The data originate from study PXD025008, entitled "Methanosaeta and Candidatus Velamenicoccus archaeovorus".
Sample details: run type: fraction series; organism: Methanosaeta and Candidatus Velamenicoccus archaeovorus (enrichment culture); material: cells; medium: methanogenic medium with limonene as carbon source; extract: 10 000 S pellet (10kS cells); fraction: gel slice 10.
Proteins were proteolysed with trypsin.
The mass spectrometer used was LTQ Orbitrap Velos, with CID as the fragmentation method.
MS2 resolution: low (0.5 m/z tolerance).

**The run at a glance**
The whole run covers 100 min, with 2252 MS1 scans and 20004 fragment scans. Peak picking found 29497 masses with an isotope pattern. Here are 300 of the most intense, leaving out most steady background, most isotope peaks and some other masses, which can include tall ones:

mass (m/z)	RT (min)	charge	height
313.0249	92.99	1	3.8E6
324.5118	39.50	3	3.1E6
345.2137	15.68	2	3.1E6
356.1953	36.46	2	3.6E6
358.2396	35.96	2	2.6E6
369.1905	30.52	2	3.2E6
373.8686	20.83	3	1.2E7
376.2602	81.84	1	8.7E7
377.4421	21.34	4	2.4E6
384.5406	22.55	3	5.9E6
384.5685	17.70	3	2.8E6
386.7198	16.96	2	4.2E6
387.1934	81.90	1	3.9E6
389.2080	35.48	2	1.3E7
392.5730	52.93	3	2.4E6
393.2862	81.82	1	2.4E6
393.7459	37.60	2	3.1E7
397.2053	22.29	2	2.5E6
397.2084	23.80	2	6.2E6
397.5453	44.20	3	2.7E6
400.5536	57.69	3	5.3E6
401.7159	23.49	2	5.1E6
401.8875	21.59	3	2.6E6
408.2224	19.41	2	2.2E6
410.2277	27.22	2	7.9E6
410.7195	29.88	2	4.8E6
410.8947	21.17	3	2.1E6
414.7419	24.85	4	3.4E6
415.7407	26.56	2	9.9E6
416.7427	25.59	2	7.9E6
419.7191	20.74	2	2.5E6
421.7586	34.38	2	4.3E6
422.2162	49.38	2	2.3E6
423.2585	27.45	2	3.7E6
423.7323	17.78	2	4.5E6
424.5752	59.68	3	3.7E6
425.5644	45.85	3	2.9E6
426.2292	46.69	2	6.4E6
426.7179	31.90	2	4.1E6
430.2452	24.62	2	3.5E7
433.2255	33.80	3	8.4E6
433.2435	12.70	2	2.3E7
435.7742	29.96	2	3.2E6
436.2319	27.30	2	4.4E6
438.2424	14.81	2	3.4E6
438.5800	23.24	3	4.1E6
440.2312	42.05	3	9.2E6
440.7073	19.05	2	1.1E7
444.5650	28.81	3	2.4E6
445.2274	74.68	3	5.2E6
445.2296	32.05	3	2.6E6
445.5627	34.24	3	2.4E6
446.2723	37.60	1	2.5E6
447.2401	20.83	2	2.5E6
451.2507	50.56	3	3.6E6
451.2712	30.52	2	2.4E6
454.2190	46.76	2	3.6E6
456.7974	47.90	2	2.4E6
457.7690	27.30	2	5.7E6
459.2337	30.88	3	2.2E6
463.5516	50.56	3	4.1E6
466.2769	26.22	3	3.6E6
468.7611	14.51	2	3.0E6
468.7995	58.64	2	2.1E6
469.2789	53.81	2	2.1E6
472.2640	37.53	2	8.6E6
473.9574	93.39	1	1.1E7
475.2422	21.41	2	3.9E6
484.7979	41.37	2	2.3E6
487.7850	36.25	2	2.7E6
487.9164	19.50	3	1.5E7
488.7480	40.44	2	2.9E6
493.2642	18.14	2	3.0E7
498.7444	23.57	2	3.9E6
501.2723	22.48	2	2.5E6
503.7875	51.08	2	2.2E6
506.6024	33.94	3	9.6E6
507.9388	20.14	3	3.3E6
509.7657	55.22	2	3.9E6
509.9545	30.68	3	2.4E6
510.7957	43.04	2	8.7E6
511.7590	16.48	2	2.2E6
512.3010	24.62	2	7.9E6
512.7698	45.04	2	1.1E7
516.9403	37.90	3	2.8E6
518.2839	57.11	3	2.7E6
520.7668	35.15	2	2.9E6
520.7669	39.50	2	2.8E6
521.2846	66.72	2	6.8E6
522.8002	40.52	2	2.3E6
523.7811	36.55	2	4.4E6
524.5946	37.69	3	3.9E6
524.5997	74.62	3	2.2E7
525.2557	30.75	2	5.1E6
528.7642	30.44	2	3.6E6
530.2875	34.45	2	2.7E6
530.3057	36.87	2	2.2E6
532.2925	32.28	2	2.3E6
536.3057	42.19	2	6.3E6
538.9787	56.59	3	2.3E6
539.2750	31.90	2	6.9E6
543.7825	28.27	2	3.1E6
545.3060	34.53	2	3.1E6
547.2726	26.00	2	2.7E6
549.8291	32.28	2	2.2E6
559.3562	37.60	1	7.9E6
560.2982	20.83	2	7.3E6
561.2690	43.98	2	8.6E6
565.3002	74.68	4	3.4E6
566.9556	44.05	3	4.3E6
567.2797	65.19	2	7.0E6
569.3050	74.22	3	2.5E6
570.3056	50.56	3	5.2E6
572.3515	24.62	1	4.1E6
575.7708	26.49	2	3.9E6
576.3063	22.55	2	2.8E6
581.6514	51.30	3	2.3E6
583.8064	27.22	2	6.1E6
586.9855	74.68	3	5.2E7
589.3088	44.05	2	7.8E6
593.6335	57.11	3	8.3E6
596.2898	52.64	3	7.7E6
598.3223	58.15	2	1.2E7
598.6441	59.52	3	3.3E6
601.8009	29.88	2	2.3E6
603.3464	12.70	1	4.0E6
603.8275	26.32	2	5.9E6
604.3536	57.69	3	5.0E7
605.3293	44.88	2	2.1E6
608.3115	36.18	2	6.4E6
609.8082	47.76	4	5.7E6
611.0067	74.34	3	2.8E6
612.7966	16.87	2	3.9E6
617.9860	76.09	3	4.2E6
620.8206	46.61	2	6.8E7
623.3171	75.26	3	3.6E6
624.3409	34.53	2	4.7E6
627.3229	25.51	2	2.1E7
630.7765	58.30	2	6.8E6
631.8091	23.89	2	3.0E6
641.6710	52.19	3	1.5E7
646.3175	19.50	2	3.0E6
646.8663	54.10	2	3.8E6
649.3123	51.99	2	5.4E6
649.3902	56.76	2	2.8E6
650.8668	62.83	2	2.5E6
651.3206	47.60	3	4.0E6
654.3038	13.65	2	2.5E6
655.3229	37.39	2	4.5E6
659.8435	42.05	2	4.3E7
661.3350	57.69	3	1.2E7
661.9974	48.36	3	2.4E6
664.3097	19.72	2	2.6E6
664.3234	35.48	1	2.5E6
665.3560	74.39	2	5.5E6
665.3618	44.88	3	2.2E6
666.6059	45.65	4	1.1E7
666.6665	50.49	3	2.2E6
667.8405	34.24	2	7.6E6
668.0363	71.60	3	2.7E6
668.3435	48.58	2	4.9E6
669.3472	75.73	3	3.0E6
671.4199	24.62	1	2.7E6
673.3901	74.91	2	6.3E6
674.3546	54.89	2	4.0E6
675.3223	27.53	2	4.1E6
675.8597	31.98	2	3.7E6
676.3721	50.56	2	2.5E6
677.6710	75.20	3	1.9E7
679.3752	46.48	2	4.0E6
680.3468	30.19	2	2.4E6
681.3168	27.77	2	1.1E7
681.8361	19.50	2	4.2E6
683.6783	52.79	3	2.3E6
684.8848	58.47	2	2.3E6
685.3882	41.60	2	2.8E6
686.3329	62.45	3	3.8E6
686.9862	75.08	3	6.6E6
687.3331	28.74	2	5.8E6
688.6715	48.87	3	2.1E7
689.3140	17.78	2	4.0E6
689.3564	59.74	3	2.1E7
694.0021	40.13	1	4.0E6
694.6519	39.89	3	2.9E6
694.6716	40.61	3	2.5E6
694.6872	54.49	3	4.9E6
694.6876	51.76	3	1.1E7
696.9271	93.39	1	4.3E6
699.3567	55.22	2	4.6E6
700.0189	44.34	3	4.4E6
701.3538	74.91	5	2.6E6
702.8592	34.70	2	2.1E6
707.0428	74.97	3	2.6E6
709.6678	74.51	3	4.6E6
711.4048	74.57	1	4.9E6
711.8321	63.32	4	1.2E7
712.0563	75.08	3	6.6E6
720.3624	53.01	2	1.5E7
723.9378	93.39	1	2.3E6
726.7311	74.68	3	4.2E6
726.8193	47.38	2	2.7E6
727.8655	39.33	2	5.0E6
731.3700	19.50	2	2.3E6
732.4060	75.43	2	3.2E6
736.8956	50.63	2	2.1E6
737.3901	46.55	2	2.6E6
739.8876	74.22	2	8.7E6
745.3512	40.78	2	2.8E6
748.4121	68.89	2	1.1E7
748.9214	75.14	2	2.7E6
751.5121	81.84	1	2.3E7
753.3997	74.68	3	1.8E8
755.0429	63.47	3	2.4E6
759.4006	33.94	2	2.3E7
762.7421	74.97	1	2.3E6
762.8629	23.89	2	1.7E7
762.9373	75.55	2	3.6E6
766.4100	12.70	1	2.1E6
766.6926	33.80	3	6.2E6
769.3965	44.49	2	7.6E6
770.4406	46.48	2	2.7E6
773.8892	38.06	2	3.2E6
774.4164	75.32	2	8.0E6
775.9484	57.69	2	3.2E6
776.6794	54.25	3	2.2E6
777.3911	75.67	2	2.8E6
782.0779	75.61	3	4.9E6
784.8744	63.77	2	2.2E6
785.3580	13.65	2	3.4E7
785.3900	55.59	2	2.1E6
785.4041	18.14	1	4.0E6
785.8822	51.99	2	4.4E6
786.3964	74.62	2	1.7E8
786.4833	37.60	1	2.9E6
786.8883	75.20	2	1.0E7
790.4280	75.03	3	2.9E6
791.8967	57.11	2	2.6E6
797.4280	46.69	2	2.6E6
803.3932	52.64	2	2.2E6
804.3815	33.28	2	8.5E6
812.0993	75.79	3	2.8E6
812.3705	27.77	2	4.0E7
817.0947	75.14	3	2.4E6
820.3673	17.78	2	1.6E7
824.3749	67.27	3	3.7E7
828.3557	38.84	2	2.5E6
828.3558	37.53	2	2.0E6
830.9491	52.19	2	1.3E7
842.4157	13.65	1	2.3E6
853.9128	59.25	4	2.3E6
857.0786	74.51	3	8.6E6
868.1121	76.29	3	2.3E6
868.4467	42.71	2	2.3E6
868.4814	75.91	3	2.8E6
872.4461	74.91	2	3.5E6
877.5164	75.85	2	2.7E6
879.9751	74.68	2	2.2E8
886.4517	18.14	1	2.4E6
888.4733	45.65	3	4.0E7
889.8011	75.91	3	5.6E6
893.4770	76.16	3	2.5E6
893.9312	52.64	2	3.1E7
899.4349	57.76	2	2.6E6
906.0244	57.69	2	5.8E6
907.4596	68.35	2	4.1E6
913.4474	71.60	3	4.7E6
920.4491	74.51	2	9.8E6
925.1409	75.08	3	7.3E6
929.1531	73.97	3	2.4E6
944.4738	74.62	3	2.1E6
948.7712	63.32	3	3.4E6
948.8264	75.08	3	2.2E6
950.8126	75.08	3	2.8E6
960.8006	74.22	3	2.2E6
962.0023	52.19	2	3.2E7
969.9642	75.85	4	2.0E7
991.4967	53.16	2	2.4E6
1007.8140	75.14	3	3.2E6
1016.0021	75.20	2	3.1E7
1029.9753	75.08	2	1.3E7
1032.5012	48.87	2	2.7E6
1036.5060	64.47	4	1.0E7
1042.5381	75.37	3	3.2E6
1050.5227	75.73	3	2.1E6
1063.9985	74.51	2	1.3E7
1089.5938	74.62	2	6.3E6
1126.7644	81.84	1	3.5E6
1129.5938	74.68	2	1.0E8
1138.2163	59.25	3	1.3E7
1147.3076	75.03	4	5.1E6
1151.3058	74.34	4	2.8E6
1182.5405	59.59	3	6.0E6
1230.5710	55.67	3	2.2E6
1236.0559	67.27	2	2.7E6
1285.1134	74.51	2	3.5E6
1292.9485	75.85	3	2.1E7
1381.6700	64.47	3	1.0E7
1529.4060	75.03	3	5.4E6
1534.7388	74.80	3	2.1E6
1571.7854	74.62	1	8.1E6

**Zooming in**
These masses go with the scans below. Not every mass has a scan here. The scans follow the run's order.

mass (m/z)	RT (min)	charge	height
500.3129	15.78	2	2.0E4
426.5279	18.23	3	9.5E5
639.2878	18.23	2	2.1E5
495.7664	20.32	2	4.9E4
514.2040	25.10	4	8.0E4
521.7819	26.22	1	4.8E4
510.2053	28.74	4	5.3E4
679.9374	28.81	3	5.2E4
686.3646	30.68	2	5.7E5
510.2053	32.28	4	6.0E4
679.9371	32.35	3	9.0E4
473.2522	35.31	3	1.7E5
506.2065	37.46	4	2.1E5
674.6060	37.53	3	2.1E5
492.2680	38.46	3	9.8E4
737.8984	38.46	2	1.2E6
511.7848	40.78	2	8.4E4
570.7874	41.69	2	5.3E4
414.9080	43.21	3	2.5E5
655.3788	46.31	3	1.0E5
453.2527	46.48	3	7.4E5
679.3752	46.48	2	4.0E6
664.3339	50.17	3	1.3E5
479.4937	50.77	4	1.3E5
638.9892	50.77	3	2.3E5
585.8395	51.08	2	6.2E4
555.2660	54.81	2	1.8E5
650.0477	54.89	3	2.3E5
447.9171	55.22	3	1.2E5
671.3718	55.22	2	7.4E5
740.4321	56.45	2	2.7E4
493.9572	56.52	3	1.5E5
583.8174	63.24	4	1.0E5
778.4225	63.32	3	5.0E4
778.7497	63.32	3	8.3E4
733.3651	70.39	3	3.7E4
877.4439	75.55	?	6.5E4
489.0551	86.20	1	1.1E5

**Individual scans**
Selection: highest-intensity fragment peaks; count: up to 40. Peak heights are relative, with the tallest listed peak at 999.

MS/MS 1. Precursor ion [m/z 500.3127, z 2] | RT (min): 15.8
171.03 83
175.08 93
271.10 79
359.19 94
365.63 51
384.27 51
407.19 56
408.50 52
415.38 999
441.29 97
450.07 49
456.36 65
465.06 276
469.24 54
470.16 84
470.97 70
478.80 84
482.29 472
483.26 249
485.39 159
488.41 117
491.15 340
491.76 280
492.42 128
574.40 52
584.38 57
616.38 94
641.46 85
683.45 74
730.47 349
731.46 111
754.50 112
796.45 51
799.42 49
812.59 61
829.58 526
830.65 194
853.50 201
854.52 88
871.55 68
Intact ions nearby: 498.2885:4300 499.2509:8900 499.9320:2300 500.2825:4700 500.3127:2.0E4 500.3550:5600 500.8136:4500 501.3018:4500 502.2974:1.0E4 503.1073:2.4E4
Matched peaks:
171.03: b2
359.19: y3
384.27: b4
415.38: y7^2
465.06: y8^2
488.41: y4
491.15: precursor-18^2
616.38: y5
641.46: b6
730.47: y6
731.46: y6 13C
754.50: b7
812.59: y7-17
829.58: y7
830.65: y7 13C
853.50: b8
854.52: b8 13C
Candidates, best first:
1. AVVNKELVK (0.99)

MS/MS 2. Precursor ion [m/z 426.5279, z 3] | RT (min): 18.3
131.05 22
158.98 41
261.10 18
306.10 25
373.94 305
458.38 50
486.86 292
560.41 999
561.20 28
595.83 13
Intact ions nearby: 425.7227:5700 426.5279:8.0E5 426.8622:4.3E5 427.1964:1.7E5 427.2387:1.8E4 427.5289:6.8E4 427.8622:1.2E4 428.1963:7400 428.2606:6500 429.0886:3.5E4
Matched peaks:
131.05: a2
158.98: b2
373.94: y10^3 or b8-18^2
458.38: y8^2
486.86: y9^2 or b10^2
560.41: y10^2
Candidates, best first:
1. SAFGGESQAHMR (0.90)

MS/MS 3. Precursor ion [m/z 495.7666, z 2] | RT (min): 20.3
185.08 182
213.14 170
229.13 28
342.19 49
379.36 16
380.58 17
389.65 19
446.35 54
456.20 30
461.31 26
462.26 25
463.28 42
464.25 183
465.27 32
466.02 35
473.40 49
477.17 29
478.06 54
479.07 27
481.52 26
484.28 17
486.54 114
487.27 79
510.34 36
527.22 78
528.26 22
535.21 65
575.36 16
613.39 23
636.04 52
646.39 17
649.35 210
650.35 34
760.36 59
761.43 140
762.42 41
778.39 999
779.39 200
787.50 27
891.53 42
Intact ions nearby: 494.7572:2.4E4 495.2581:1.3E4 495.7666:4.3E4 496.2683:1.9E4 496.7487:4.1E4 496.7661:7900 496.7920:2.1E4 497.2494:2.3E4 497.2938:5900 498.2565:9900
Matched peaks:
185.08: a2
213.14: b2
342.19: b3
456.20: b4
464.25: y4
465.27: y4 13C
486.54: precursor-18^2
510.34: b5-17
527.22: b5
528.26: b5 13C
535.21: y5
649.35: y6
650.35: y6 13C
760.36: y7-18
761.43: y7-17
762.42: y7-17 13C
778.39: y7
779.39: y7 13C
787.50: b7
891.53: y8
Candidates, best first:
1. VIENAPYGK (0.99)

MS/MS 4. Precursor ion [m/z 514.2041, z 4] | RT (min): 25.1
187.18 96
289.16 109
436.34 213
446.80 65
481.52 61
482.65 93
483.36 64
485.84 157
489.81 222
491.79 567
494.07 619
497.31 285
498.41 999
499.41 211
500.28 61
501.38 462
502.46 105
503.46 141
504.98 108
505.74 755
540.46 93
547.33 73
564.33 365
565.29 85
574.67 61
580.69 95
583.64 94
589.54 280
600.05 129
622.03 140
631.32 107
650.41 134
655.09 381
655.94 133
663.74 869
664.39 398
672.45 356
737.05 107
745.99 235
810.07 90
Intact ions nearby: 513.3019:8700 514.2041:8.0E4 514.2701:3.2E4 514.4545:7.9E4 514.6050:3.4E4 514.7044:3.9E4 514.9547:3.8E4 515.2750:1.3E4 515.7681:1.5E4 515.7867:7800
Matched peaks:
289.16: y2
436.34: y3
540.46: b12^3
547.33: y4-17
564.33: y4
565.29: y4 13C
574.67: y13-18^3
580.69: y13^3
589.54: b13^3
622.03: b9^2
672.45: b10^2
737.05: b11-18^2
745.99: b11^2
810.07: b12^2
Candidates, best first:
1. WQDYHHMDETM[+15.9949]QM[+15.9949]NR (0.80)
2. WQDYHHM[+15.9949]DETMQM[+15.9949]NR (0.15)

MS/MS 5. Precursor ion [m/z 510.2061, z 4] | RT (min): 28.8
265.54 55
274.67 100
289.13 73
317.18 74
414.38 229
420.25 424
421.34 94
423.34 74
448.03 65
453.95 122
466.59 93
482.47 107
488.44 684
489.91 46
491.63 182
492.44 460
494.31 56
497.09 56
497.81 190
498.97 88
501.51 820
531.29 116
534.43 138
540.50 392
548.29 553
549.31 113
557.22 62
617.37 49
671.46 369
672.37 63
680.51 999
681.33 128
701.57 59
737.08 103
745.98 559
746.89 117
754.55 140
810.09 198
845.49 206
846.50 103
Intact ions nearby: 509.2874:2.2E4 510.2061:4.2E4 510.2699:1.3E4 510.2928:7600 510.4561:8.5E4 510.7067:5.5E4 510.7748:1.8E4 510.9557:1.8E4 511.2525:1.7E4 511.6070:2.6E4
Matched peaks:
274.67: y4^2
289.13: y2
420.25: y3
421.34: y3 13C
453.95: b10^3
497.81: b11^3
540.50: b12^3
548.29: y4
549.31: y4 13C
671.46: b10-18^2
680.51: b10^2
745.98: b11^2
810.09: b12^2
Candidates, best first:
1. WQDYHHM[+15.9949]DETMQMNR (0.55)
2. WQDYHHMDETM[+15.9949]QMNR (0.35)

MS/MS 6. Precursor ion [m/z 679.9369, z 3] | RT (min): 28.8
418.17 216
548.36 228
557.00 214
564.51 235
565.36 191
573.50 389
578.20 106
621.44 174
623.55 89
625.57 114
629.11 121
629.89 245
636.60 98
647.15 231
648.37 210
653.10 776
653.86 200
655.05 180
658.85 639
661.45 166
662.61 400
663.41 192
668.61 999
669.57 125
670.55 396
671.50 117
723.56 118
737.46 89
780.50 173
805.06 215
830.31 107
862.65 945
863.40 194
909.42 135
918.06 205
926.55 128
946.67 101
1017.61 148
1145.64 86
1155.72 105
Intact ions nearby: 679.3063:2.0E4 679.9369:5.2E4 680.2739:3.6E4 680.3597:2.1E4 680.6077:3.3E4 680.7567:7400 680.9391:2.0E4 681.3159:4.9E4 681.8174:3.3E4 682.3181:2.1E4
Matched peaks:
548.36: y4
629.89: b9^2
723.56: y11^2
780.50: y6
805.06: y12^2
862.65: y13^2
909.42: y7
926.55: y14^2
Candidates, best first:
1. WQDYHHM[+15.9949]DETMQMNR (0.95)

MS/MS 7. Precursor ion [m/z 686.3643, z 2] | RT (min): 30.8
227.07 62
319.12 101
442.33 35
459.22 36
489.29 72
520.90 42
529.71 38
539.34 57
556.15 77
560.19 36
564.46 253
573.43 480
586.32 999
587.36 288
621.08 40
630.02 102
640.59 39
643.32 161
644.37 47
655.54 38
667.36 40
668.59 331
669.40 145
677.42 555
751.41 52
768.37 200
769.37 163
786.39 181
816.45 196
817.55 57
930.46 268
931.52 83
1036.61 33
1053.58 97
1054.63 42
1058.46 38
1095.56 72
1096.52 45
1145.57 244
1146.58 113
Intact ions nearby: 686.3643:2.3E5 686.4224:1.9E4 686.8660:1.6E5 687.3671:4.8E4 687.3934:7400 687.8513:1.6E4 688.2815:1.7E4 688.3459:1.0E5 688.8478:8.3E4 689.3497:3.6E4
Matched peaks:
227.07: b2
319.12: y3
442.33: b4
489.29: y5
520.90: y10-18^2
529.71: y10^2
539.34: b5-17
564.46: y11-18^2
573.43: y11^2
586.32: y6
587.36: y6 13C
630.02: y12^2
667.36: b6-18
677.42: precursor-18^2
768.37: b7-18
786.39: b7
816.45: y8
817.55: y8 13C
930.46: y9
931.52: y9 13C
1036.61: b10-17
1053.58: b10
1054.63: b10 13C
1058.46: y10
1145.57: y11
1146.58: y11 13C
Candidates, best first:
1. ILSQNETPGLGSR (0.99)

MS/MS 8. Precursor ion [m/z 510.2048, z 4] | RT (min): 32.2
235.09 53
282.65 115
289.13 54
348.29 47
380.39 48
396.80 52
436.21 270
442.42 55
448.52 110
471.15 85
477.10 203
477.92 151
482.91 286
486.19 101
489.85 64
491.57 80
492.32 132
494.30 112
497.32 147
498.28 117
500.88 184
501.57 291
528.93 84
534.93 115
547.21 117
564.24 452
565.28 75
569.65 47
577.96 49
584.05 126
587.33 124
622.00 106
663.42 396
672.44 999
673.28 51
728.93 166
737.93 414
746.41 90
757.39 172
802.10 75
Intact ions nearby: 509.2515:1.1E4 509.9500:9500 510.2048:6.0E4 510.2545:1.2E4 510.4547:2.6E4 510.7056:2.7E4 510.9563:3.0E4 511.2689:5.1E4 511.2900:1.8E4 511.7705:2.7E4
Matched peaks:
282.65: y4^2
289.13: y2
348.29: y5^2
436.21: y3
482.91: y11^3
492.32: b11^3
547.21: y4-17
564.24: y4
584.05: b13^3
622.00: b9^2 or b14^3
663.42: b10-18^2
672.44: b10^2
728.93: b11-18^2
737.93: b11^2
802.10: b12^2
Candidates, best first:
1. WQDYHHMDETMQM[+15.9949]NR (0.90)

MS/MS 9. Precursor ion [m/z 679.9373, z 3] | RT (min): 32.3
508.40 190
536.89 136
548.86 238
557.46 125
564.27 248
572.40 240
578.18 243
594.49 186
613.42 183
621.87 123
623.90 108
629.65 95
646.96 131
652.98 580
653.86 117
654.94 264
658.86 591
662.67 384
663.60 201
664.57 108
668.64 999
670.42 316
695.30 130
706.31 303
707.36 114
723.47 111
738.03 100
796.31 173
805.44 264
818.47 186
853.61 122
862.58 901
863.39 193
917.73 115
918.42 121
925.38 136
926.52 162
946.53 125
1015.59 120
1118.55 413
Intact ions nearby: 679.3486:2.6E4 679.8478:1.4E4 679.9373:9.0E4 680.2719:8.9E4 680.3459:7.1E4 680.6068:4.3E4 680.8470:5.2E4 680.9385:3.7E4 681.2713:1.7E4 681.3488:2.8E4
Same precursor as scan 6, but 4 min later. A modification may sit on another residue here, which would move the fragments between the two sites. Recurring here: that scan's y11^2, y13^2 and y14^2.
Matched peaks:
557.46: b8^2
564.27: y4
621.87: b9^2
654.94: y10^2
695.30: y5
723.47: y11^2
738.03: b11^2
796.31: y6
862.58: y13^2
925.38: y7
926.52: y14^2
Candidates, best first:
1. WQDYHHMDETMQM[+15.9949]NR (0.95)

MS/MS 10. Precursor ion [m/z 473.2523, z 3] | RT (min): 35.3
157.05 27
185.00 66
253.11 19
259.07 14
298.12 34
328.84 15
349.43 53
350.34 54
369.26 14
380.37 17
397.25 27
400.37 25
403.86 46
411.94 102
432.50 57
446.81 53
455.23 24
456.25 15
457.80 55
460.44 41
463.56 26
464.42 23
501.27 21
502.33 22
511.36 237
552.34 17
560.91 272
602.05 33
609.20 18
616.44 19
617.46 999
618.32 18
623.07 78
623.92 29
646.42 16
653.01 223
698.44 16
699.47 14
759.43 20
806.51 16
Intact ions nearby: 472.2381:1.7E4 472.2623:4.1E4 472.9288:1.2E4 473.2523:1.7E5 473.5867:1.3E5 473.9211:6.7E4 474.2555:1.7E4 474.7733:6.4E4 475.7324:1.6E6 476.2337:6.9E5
Matched peaks:
185.00: b2
298.12: b3
397.25: b4
411.94: y10^3
446.81: y7^2
502.33: y8-18^2
511.36: y8^2
560.91: y9^2
617.46: y10^2
653.01: y11^2
Candidates, best first:
1. IALVEYPDGERR (0.98)

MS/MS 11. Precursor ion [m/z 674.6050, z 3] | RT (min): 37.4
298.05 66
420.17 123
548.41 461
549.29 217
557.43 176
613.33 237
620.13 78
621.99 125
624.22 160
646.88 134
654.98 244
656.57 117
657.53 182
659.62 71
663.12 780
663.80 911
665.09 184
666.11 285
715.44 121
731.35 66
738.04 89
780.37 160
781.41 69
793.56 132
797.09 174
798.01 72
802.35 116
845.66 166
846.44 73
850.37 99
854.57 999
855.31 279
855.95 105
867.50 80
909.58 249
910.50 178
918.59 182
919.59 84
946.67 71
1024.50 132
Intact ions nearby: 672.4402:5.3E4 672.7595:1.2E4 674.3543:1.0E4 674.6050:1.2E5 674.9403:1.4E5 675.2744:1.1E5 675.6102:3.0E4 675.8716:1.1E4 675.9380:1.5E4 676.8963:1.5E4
Relative to scan 6, this peptide measures about 16.00 Da lighter. Shared peaks include that scan's y4 and y6. Shifted by that mass, divided by the ion's charge: scan 6's b9^2 to 621.99, y11^2 to 715.44, y12^2 to 797.09, y13^2 to 854.57, y14^2 to 918.59.
Matched peaks:
298.05: b2-17
420.17: y3
548.41: y4
549.29: y4 13C
557.43: b8^2
621.99: b9^2
646.88: y10^2
715.44: y11^2
738.04: b11^2
780.37: y6
781.41: y6 13C
797.09: y12^2
850.37: b6-17
854.57: y13^2
867.50: b6 or b13^2
909.58: y7 or y14-18^2
918.59: y14^2
1024.50: y8
Candidates, best first:
1. WQDYHHMDETMQMNR (0.99)

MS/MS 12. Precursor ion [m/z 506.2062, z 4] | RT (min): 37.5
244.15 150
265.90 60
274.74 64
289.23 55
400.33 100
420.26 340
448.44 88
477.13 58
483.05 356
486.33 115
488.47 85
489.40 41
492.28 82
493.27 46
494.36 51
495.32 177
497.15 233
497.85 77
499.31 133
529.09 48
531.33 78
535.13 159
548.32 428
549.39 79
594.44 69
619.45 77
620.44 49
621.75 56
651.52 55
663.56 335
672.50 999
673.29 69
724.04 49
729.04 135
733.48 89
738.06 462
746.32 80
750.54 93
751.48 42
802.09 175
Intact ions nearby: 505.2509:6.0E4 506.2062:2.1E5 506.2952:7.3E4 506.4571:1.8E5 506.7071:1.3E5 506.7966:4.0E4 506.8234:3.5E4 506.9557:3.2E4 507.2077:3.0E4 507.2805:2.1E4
The same neutral mass as scan 11, in a different charge state and at about the same time. Shared peaks include scan 11's b9^2, b11^2, y3 and y4.
Matched peaks:
274.74: y4^2
289.23: y2
420.26: y3
492.28: b11^3
531.33: y4-17
535.13: b12^3
548.32: y4
549.39: y4 13C
621.75: b9^2
672.50: b10^2
729.04: b11-18^2
738.06: b11^2
802.09: b12^2
Candidates, best first:
1. WQDYHHMDETMQMNR (0.99)

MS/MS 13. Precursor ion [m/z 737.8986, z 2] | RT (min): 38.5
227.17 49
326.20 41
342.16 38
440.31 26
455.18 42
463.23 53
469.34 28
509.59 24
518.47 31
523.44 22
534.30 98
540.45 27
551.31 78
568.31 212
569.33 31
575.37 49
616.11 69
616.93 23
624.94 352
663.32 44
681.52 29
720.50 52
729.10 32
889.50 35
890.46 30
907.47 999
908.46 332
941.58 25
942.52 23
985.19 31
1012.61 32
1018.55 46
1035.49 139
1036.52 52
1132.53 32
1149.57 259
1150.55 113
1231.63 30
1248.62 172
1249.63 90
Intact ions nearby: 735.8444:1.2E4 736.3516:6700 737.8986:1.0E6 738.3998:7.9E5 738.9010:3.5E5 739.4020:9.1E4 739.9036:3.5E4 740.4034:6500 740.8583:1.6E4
Matched peaks:
227.17: b2
326.20: b3
440.31: b4
463.23: y4
518.47: y9^2
534.30: y5
540.45: a5
551.31: b5-17
568.31: b5
569.33: b5 13C
575.37: y10^2
624.94: y11^2
663.32: y6
681.52: y12^2
729.10: precursor-18^2
889.50: y8-18
907.47: y8
908.46: y8 13C
941.58: b8
1012.61: b9
1018.55: y9-17
1035.49: y9
1036.52: y9 13C
1132.53: y10-17
1149.57: y10
1150.55: y10 13C
1231.63: y11-17
1248.62: y11
1249.63: y11 13C
Candidates, best first:
1. IIVNQPFEATNTK (0.99)

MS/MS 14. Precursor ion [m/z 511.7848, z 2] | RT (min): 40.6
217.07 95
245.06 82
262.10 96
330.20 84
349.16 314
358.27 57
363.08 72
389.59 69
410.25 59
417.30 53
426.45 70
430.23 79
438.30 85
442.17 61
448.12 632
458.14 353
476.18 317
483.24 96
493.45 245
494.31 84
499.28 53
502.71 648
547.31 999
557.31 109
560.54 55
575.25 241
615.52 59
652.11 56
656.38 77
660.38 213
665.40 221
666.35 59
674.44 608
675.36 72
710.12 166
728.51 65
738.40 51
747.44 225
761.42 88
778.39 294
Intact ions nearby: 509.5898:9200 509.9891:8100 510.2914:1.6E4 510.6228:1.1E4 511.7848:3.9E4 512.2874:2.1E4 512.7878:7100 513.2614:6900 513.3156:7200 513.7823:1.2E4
Matched peaks:
245.06: y2-17
262.10: y2
349.16: y3
363.08: b4
430.23: y4-18
448.12: y4 or y8^2
458.14: b5-18
476.18: b5
502.71: precursor-18^2
547.31: y5
557.31: b6-18
575.25: b6
656.38: b7-18
660.38: y6
674.44: b7
675.36: b7 13C
747.44: y7
761.42: b8
Candidates, best first:
1. AGFSIVVSSR (0.99)

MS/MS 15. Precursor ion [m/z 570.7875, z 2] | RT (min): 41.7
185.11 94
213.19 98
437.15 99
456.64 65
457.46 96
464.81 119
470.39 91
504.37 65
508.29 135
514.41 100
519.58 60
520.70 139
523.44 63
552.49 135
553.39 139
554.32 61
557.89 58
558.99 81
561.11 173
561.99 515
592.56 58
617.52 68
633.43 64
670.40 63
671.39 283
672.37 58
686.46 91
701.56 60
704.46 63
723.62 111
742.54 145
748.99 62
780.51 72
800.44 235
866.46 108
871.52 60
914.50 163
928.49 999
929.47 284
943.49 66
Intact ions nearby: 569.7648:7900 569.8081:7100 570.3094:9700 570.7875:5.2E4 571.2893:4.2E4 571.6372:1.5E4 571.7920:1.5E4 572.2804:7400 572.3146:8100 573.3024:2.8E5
Matched peaks:
185.11: a2
213.19: b2
437.15: y3
464.81: y8^2
470.39: b5
508.29: y4
514.41: y9^2
561.99: precursor-18^2
633.43: b6
671.39: y5
672.37: y5 13C
686.46: b7-18
704.46: b7
800.44: y6
871.52: y7
928.49: y8
929.47: y8 13C
Candidates, best first:
1. LVGAEYAFDR (0.99)

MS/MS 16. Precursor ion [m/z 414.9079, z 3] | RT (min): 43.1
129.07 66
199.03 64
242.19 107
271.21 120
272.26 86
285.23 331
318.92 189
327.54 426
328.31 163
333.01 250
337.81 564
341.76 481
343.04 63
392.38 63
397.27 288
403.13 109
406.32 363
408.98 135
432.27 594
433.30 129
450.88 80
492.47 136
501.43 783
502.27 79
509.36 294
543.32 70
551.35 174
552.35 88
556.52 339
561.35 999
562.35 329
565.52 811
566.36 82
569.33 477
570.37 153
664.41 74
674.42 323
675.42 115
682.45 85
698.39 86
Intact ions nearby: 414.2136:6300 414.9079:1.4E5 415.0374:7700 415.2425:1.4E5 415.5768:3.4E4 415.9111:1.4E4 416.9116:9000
Matched peaks:
129.07: y1-18
242.19: b2
285.23: b5^2
337.81: y5^2
341.76: b6^2
397.27: b7-18^2
406.32: b7^2
408.98: precursor-18^3
432.27: y3
433.30: y3 13C
450.88: y7^2
492.47: y8-18^2
501.43: y8^2
543.32: y4-18
551.35: b5-18
561.35: y4
562.35: y4 13C
565.52: y9^2
569.33: b5
570.37: b5 13C
664.41: b6-18
674.42: y5
675.42: y5 13C
682.45: b6
Candidates, best first:
1. LKTPEIEVWK (0.99)

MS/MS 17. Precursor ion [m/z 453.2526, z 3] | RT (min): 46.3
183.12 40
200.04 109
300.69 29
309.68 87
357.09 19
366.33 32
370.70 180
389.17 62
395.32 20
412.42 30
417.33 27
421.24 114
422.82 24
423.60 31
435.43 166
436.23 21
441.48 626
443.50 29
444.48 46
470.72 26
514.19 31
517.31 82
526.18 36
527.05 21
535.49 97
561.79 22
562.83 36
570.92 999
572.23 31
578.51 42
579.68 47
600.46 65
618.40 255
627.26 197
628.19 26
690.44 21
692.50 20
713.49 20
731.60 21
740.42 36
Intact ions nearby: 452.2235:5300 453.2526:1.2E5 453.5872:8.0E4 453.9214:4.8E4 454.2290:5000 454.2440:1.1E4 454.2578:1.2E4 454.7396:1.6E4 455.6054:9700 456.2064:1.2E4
Matched peaks:
183.12: b2-17
200.04: b2
309.68: y5^2
366.33: y6^2
370.70: b7^2
389.17: y3
421.24: b8^2
422.82: y7^2
514.19: b5
517.31: y4
535.49: y9-18^2 or b10^2
570.92: y10-18^2
618.40: y5
627.26: b6
628.19: b6 13C
740.42: b7
Candidates, best first:
1. AQAENLLTQTLR (0.99)

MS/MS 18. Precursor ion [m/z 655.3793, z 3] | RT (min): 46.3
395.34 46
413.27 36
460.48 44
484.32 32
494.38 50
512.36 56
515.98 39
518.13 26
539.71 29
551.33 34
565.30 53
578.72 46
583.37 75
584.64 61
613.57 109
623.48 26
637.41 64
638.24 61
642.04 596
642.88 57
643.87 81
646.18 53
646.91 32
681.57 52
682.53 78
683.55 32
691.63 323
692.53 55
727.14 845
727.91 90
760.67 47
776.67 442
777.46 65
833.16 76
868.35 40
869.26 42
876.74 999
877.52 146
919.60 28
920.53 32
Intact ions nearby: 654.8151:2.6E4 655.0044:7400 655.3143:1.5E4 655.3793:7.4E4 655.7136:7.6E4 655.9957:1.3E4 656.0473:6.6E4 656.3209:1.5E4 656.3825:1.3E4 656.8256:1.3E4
Matched peaks:
413.27: b4
494.38: b5-18
512.36: b5
613.57: y11^2
642.04: y12^2
691.63: y13^2
727.14: y14^2
776.67: y15^2
833.16: y16^2
876.74: y17^2
Candidates, best first:
1. LVSLVAVGM[+15.9949]PAEIPAPQKK (0.90)

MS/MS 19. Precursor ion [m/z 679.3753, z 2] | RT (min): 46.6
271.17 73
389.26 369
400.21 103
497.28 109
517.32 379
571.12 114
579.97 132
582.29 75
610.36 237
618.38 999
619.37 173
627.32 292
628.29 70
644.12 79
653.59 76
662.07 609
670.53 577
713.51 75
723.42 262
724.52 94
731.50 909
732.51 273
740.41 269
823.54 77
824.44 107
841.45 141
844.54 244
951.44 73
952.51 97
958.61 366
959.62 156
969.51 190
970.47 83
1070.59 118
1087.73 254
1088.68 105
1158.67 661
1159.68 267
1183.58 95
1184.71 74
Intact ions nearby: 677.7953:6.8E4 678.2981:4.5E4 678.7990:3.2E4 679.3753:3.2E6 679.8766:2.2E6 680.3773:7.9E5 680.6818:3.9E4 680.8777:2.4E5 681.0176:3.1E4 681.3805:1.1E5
Same neutral mass as scan 17, at another charge and at about the same time. The peaks in common include scan 17's b6, b7, y3, y4 and y5.
Matched peaks:
389.26: y3
400.21: b4
497.28: b5-17
517.32: y4
579.97: y10^2
610.36: b6-17
618.38: y5
619.37: y5 13C
627.32: b6
628.29: b6 13C
644.12: y11^2
670.53: precursor-18^2
713.51: y6-18
723.42: b7-17
724.52: b7-17 13C
731.50: y6
732.51: y6 13C
740.41: b7
823.54: b8-18
824.44: b8-17
841.45: b8
844.54: y7
951.44: b9-18
952.51: b9-17
958.61: y8
959.62: y8 13C
969.51: b9
970.47: b9 13C
1070.59: b10
1087.73: y9
1088.68: y9 13C
1158.67: y10
1159.68: y10 13C
1183.58: b11
1184.71: b11 13C
Candidates, best first:
1. AQAENLLTQTLR (0.99)

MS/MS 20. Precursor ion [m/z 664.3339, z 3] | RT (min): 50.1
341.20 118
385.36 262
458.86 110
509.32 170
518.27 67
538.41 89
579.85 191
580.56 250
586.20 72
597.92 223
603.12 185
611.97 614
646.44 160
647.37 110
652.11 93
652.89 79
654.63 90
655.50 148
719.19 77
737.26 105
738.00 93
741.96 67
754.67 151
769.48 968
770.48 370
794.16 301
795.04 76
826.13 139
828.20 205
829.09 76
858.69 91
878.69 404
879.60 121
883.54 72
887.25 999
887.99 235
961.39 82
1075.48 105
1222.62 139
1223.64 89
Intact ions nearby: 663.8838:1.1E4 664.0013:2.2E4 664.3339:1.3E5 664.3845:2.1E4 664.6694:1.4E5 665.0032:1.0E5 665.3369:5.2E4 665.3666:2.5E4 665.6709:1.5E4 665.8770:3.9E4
Matched peaks:
341.20: y3
385.36: y7^2
458.86: y8^2
509.32: y5
518.27: b5
538.41: b10^2
611.97: b11^2
737.26: y13^2
741.96: b13^2
769.48: y7
770.48: y7 13C
794.16: y14^2
826.13: b15^2
858.69: y15^2
887.25: y16^2
961.39: b9
1075.48: b10
1222.62: b11
1223.64: b11 13C
Candidates, best first:
1. AFGEIEKN[+0.9840]ANFPYPAPPK (0.75)
2. AFGEIEKNAN[+0.9840]FPYPAPPK (0.20)

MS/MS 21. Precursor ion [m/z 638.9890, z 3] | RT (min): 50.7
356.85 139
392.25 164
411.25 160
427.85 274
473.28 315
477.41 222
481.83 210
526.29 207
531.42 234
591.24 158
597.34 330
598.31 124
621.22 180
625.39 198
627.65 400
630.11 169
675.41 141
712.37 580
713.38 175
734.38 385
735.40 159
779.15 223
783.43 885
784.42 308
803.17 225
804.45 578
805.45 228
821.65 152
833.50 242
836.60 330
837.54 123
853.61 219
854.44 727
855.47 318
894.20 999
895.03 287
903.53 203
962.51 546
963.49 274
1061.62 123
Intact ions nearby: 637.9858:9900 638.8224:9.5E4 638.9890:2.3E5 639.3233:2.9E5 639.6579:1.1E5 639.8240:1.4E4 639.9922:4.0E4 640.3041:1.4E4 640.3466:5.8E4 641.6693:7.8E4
Matched peaks:
356.85: y6^2
392.25: y7^2
411.25: y3
427.85: y8^2 or y12^3
477.41: y9^2
481.83: b8^2
526.29: y4
531.42: b9^2
591.24: y11^2
597.34: y5
598.31: y5 13C
712.37: y6
713.38: y6 13C
734.38: b6
735.40: b6 13C
779.15: y14^2
783.43: y7
784.42: y7 13C
821.65: b15^2
833.50: b7
836.60: y15^2
854.44: y8
855.47: y8 13C
894.20: y16^2
962.51: b8
963.49: b8 13C
1061.62: b9
Candidates, best first:
1. KDDYLVVEVAADADHVR (0.99)

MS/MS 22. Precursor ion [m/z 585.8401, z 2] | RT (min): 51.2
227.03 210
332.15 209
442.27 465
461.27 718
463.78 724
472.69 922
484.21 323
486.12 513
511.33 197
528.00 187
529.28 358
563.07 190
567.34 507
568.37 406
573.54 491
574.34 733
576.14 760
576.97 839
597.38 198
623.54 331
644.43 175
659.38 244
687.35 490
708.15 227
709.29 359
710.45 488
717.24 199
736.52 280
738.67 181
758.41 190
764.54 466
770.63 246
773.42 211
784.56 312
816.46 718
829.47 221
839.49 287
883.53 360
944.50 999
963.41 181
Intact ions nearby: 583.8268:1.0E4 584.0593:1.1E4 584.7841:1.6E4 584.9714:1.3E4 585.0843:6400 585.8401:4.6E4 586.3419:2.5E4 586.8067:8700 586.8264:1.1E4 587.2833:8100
Matched peaks:
332.15: y3
461.27: y4
472.69: y8^2
484.21: b4
529.28: y9^2
574.34: y5
576.97: precursor-18^2
597.38: b5
687.35: y6
710.45: b6
816.46: y7
839.49: b7
944.50: y8
Candidates, best first:
1. ILQELLENAK (0.99)

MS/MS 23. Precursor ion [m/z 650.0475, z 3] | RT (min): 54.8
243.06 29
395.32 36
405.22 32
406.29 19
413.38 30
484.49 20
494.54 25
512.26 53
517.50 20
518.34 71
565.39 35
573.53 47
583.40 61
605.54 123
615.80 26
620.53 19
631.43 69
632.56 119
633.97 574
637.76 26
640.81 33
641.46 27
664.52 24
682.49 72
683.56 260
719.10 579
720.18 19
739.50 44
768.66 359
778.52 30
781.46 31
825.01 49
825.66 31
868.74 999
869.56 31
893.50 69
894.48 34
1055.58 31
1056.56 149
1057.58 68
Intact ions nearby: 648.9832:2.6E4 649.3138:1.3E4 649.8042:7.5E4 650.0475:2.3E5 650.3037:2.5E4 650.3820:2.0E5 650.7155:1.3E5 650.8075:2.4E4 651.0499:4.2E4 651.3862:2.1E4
Compared with scan 18, this peptide measures about 16.00 Da lighter. The peaks in common include scan 18's b4 and b5. Shifted by that mass, divided by the ion's charge: that scan's y11^2 to 605.54, y12^2 to 633.97, y13^2 to 683.56, y14^2 to 719.10, y15^2 to 768.66.
Matched peaks:
395.32: b4-18
413.38: b4
512.26: b5
565.39: b6-18
583.40: b6
605.54: y11^2
633.97: y12^2
640.81: b13^2
664.52: b7-18
682.49: b7
683.56: y13^2
719.10: y14^2
739.50: b8
768.66: y15^2
781.46: y7
825.01: y16^2
868.74: y17^2
893.50: y8-17
894.48: y8-17 13C
Candidates, best first:
1. LVSLVAVGMPAEIPAPQKK (0.90)

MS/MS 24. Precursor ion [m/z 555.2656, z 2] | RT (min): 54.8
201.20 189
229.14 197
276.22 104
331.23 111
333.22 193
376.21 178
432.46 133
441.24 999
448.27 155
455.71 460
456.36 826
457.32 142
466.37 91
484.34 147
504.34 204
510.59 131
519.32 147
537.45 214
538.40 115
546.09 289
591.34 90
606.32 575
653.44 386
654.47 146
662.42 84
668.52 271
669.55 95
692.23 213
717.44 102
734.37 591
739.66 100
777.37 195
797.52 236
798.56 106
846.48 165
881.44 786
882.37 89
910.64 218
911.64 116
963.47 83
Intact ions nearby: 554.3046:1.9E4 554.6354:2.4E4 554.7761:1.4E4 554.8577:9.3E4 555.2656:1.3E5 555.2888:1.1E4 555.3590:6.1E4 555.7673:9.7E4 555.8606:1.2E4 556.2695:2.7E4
Matched peaks:
201.20: a2
229.14: b2
333.22: y2
376.21: b3
441.24: y7^2
448.27: y3
504.34: b4
519.32: y4
591.34: b5
606.32: y5
662.42: b6
734.37: y6
777.37: b7
881.44: y7
882.37: y7 13C
963.47: b8
Candidates, best first:
1. DLFQSADWK (0.99)

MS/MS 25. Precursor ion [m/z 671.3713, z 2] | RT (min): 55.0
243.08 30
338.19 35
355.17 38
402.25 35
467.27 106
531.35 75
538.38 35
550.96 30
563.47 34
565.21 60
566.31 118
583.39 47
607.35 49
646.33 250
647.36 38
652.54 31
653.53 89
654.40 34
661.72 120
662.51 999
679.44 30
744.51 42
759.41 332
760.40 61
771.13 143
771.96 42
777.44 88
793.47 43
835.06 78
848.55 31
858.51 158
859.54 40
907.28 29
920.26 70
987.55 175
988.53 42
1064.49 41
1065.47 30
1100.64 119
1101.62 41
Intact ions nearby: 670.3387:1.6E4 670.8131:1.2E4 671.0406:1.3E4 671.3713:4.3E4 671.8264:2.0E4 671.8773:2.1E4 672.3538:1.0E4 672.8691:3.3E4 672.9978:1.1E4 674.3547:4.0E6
Matched peaks:
338.19: b3-17
355.17: b3
402.25: y3
467.27: b4-17
531.35: y4
550.96: y9^2
566.31: b5-17
583.39: b5
607.35: y10^2
646.33: y5
647.36: y5 13C
662.51: precursor-18^2
679.44: b6-17
759.41: y6
760.40: y6 13C
793.47: b7-18
858.51: y7
859.54: y7 13C
987.55: y8
988.53: y8 13C
1100.64: y9
1101.62: y9 13C
Candidates, best first:
1. QLIEVIDENIR (0.99)

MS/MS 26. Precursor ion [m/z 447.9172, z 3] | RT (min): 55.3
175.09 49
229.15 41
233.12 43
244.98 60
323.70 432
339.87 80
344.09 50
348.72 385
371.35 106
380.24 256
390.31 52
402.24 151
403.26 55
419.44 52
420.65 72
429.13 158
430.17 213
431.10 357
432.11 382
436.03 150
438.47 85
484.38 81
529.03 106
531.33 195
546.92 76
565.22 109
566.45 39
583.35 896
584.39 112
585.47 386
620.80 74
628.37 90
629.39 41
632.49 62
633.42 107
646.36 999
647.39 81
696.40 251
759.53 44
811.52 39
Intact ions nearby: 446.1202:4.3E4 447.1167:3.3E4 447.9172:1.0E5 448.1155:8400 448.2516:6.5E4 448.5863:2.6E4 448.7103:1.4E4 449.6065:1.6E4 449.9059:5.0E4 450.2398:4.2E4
Same neutral mass as scan 25, at another charge and at about the same time. Shared peaks include that scan's b5, y3, y4, y5 and y6.
Matched peaks:
175.09: y1
323.70: y5^2
339.87: b6-18^2
348.72: b6^2
371.35: y6-18^2
380.24: y6^2
402.24: y3
403.26: y3 13C
430.17: y7^2
484.38: b4
531.33: y4
583.35: b5
628.37: y5-18
629.39: y5-18 13C
646.36: y5
647.39: y5 13C
696.40: b6
759.53: y6
811.52: b7
Candidates, best first:
1. QLIEVIDENIR (0.99)

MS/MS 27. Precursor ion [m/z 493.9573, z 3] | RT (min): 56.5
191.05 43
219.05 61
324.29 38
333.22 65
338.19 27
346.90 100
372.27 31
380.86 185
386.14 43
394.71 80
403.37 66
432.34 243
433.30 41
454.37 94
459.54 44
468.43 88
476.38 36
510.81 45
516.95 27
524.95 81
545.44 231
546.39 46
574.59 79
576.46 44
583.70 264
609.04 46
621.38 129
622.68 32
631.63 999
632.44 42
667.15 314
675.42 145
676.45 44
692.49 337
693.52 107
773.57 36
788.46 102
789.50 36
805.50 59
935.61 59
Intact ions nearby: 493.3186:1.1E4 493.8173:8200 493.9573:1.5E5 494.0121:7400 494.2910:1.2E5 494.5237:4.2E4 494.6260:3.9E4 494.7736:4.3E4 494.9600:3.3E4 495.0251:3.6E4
Matched peaks:
219.05: b2
346.90: y6^2
403.37: y7^2
432.34: y4
433.30: y4 13C
468.43: b8^2
516.95: y9^2
524.95: b9^2
545.44: y5
546.39: y5 13C
576.46: b5
609.04: b11-18^2
631.63: y11^2
667.15: y12^2
675.42: b6
676.45: b6 13C
692.49: y6
693.52: y6 13C
788.46: b7
789.50: b7 13C
805.50: y7
935.61: b8
Candidates, best first:
1. FANDKVLFLVSVK (0.99)

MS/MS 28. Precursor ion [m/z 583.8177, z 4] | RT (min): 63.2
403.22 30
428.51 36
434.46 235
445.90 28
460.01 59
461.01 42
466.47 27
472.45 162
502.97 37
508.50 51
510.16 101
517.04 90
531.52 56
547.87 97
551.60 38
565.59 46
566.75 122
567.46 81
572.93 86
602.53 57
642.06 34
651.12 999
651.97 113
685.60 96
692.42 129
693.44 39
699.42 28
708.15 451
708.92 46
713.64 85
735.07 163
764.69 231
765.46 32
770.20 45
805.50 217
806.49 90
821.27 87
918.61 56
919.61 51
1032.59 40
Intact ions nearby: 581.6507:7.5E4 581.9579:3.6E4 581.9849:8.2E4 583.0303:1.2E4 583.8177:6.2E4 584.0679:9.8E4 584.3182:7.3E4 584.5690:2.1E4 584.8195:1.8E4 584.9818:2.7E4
Matched peaks:
434.46: y12^3
460.01: b8^2
472.45: y4
510.16: y14^3
517.04: b9^2
531.52: y9^2
547.87: y15^3
565.59: b10^2
566.75: y10^2
602.53: y11^2
651.12: y12^2
692.42: b6
693.44: b6 13C
708.15: y13^2
764.69: y14^2
805.50: b7
806.49: b7 13C
821.27: y15^2
918.61: b8
1032.59: b9
Candidates, best first:
1. GKFDMIIINPAAYTHTSIAIR (0.90)

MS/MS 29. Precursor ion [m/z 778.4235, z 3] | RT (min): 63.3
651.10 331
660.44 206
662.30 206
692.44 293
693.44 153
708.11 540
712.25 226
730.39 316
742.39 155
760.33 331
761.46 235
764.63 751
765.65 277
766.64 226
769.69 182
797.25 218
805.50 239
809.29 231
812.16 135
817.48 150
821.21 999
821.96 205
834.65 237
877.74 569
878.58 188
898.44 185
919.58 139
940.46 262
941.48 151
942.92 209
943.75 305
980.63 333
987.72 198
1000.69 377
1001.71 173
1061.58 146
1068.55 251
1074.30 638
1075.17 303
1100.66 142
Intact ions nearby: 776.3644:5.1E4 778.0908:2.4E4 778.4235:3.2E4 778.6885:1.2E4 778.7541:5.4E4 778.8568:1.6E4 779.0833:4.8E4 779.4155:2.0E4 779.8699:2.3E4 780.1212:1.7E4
Matched peaks:
651.10: y12^2
660.44: y6
692.44: b6
693.44: b6 13C
708.11: y13^2
764.63: y14^2
805.50: b7
821.21: y15^2
877.74: y16^2
898.44: y8
942.92: y17^2
987.72: b18^2
1000.69: y18^2
1061.58: y9
1074.30: y19^2
Candidates, best first:
1. GKFDMIIINPAAYTHTSIAIR selected as M+1 (0.99)

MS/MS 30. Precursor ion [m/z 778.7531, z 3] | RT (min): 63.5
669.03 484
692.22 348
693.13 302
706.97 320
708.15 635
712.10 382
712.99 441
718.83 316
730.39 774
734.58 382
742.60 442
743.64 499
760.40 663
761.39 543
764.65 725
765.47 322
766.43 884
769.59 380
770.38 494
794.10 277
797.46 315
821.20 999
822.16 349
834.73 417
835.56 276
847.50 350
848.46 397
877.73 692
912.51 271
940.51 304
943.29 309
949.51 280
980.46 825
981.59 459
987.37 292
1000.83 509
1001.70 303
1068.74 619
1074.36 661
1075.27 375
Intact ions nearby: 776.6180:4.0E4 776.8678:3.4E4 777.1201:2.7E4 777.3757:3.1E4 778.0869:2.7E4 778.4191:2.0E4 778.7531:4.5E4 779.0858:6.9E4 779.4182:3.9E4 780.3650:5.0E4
Matched peaks:
692.22: b6
708.15: y13^2
764.65: y14^2
797.46: y7
821.20: y15^2
877.73: y16^2
943.29: y17^2
987.37: b18^2
1000.83: y18^2
1074.36: y19^2
Candidates, best first:
1. GKFDMIIINPAAYTHTSIAIR selected as M+2 (0.60)
2. GKFDMIIIN[+0.9840]PAAYTHTSIAIR selected as M+1 (0.05)
3. something else (0.35)

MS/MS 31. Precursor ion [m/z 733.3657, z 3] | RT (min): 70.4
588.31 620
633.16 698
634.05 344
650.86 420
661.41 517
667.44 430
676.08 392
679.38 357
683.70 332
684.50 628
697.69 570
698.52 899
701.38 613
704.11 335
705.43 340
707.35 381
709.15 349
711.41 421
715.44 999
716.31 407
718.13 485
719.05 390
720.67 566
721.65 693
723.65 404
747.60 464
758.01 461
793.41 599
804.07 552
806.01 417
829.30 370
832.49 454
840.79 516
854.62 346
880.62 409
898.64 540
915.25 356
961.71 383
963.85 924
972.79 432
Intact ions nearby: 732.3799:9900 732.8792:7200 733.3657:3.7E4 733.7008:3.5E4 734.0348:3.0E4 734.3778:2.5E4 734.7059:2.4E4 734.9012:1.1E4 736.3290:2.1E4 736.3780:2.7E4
Matched peaks:
588.31: y5
650.86: y11^2
684.50: b7
701.38: y6
707.35: y12^2
758.01: y13^2
793.41: y14^2
806.01: b15^2
829.30: y7
898.64: b9
Candidates, best first:
1. GAEQNLATIDGLWQLSDNPR (0.90)

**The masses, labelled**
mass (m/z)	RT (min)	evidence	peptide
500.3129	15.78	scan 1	AVVNKELVK
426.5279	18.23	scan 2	SAFGGESQAHMR
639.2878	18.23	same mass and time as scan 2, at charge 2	SAFGGESQAHMR
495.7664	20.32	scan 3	VIENAPYGK
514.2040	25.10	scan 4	WQDYHHMDETM[+15.9949]QM[+15.9949]NR (site uncertain)
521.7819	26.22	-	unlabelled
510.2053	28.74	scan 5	WQDYHHM[+15.9949]DETMQMNR (site uncertain)
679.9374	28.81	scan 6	WQDYHHM[+15.9949]DETMQMNR
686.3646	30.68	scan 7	ILSQNETPGLGSR
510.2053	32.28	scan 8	WQDYHHMDETMQM[+15.9949]NR
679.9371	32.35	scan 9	WQDYHHMDETMQM[+15.9949]NR
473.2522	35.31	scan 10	IALVEYPDGERR
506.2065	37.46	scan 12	WQDYHHMDETMQMNR
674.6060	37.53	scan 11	WQDYHHMDETMQMNR
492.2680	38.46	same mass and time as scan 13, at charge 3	IIVNQPFEATNTK
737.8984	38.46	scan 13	IIVNQPFEATNTK
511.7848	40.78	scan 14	AGFSIVVSSR
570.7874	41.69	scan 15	LVGAEYAFDR
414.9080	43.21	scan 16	LKTPEIEVWK
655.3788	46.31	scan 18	LVSLVAVGM[+15.9949]PAEIPAPQKK
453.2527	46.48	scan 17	AQAENLLTQTLR
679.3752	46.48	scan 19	AQAENLLTQTLR
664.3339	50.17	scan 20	AFGEIEKN[+0.9840]ANFPYPAPPK (site uncertain)
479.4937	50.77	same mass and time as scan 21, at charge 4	KDDYLVVEVAADADHVR
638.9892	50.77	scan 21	KDDYLVVEVAADADHVR
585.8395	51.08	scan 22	ILQELLENAK
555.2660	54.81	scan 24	DLFQSADWK
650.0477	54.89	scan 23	LVSLVAVGMPAEIPAPQKK
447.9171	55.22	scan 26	QLIEVIDENIR
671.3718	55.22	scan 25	QLIEVIDENIR
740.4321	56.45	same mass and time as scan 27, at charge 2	FANDKVLFLVSVK
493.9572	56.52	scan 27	FANDKVLFLVSVK
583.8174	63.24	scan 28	GKFDMIIINPAAYTHTSIAIR
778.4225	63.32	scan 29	GKFDMIIINPAAYTHTSIAIR selected as M+1
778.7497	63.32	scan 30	GKFDMIIINPAAYTHTSIAIR selected as M+2 (uncertain)
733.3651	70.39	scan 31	GAEQNLATIDGLWQLSDNPR
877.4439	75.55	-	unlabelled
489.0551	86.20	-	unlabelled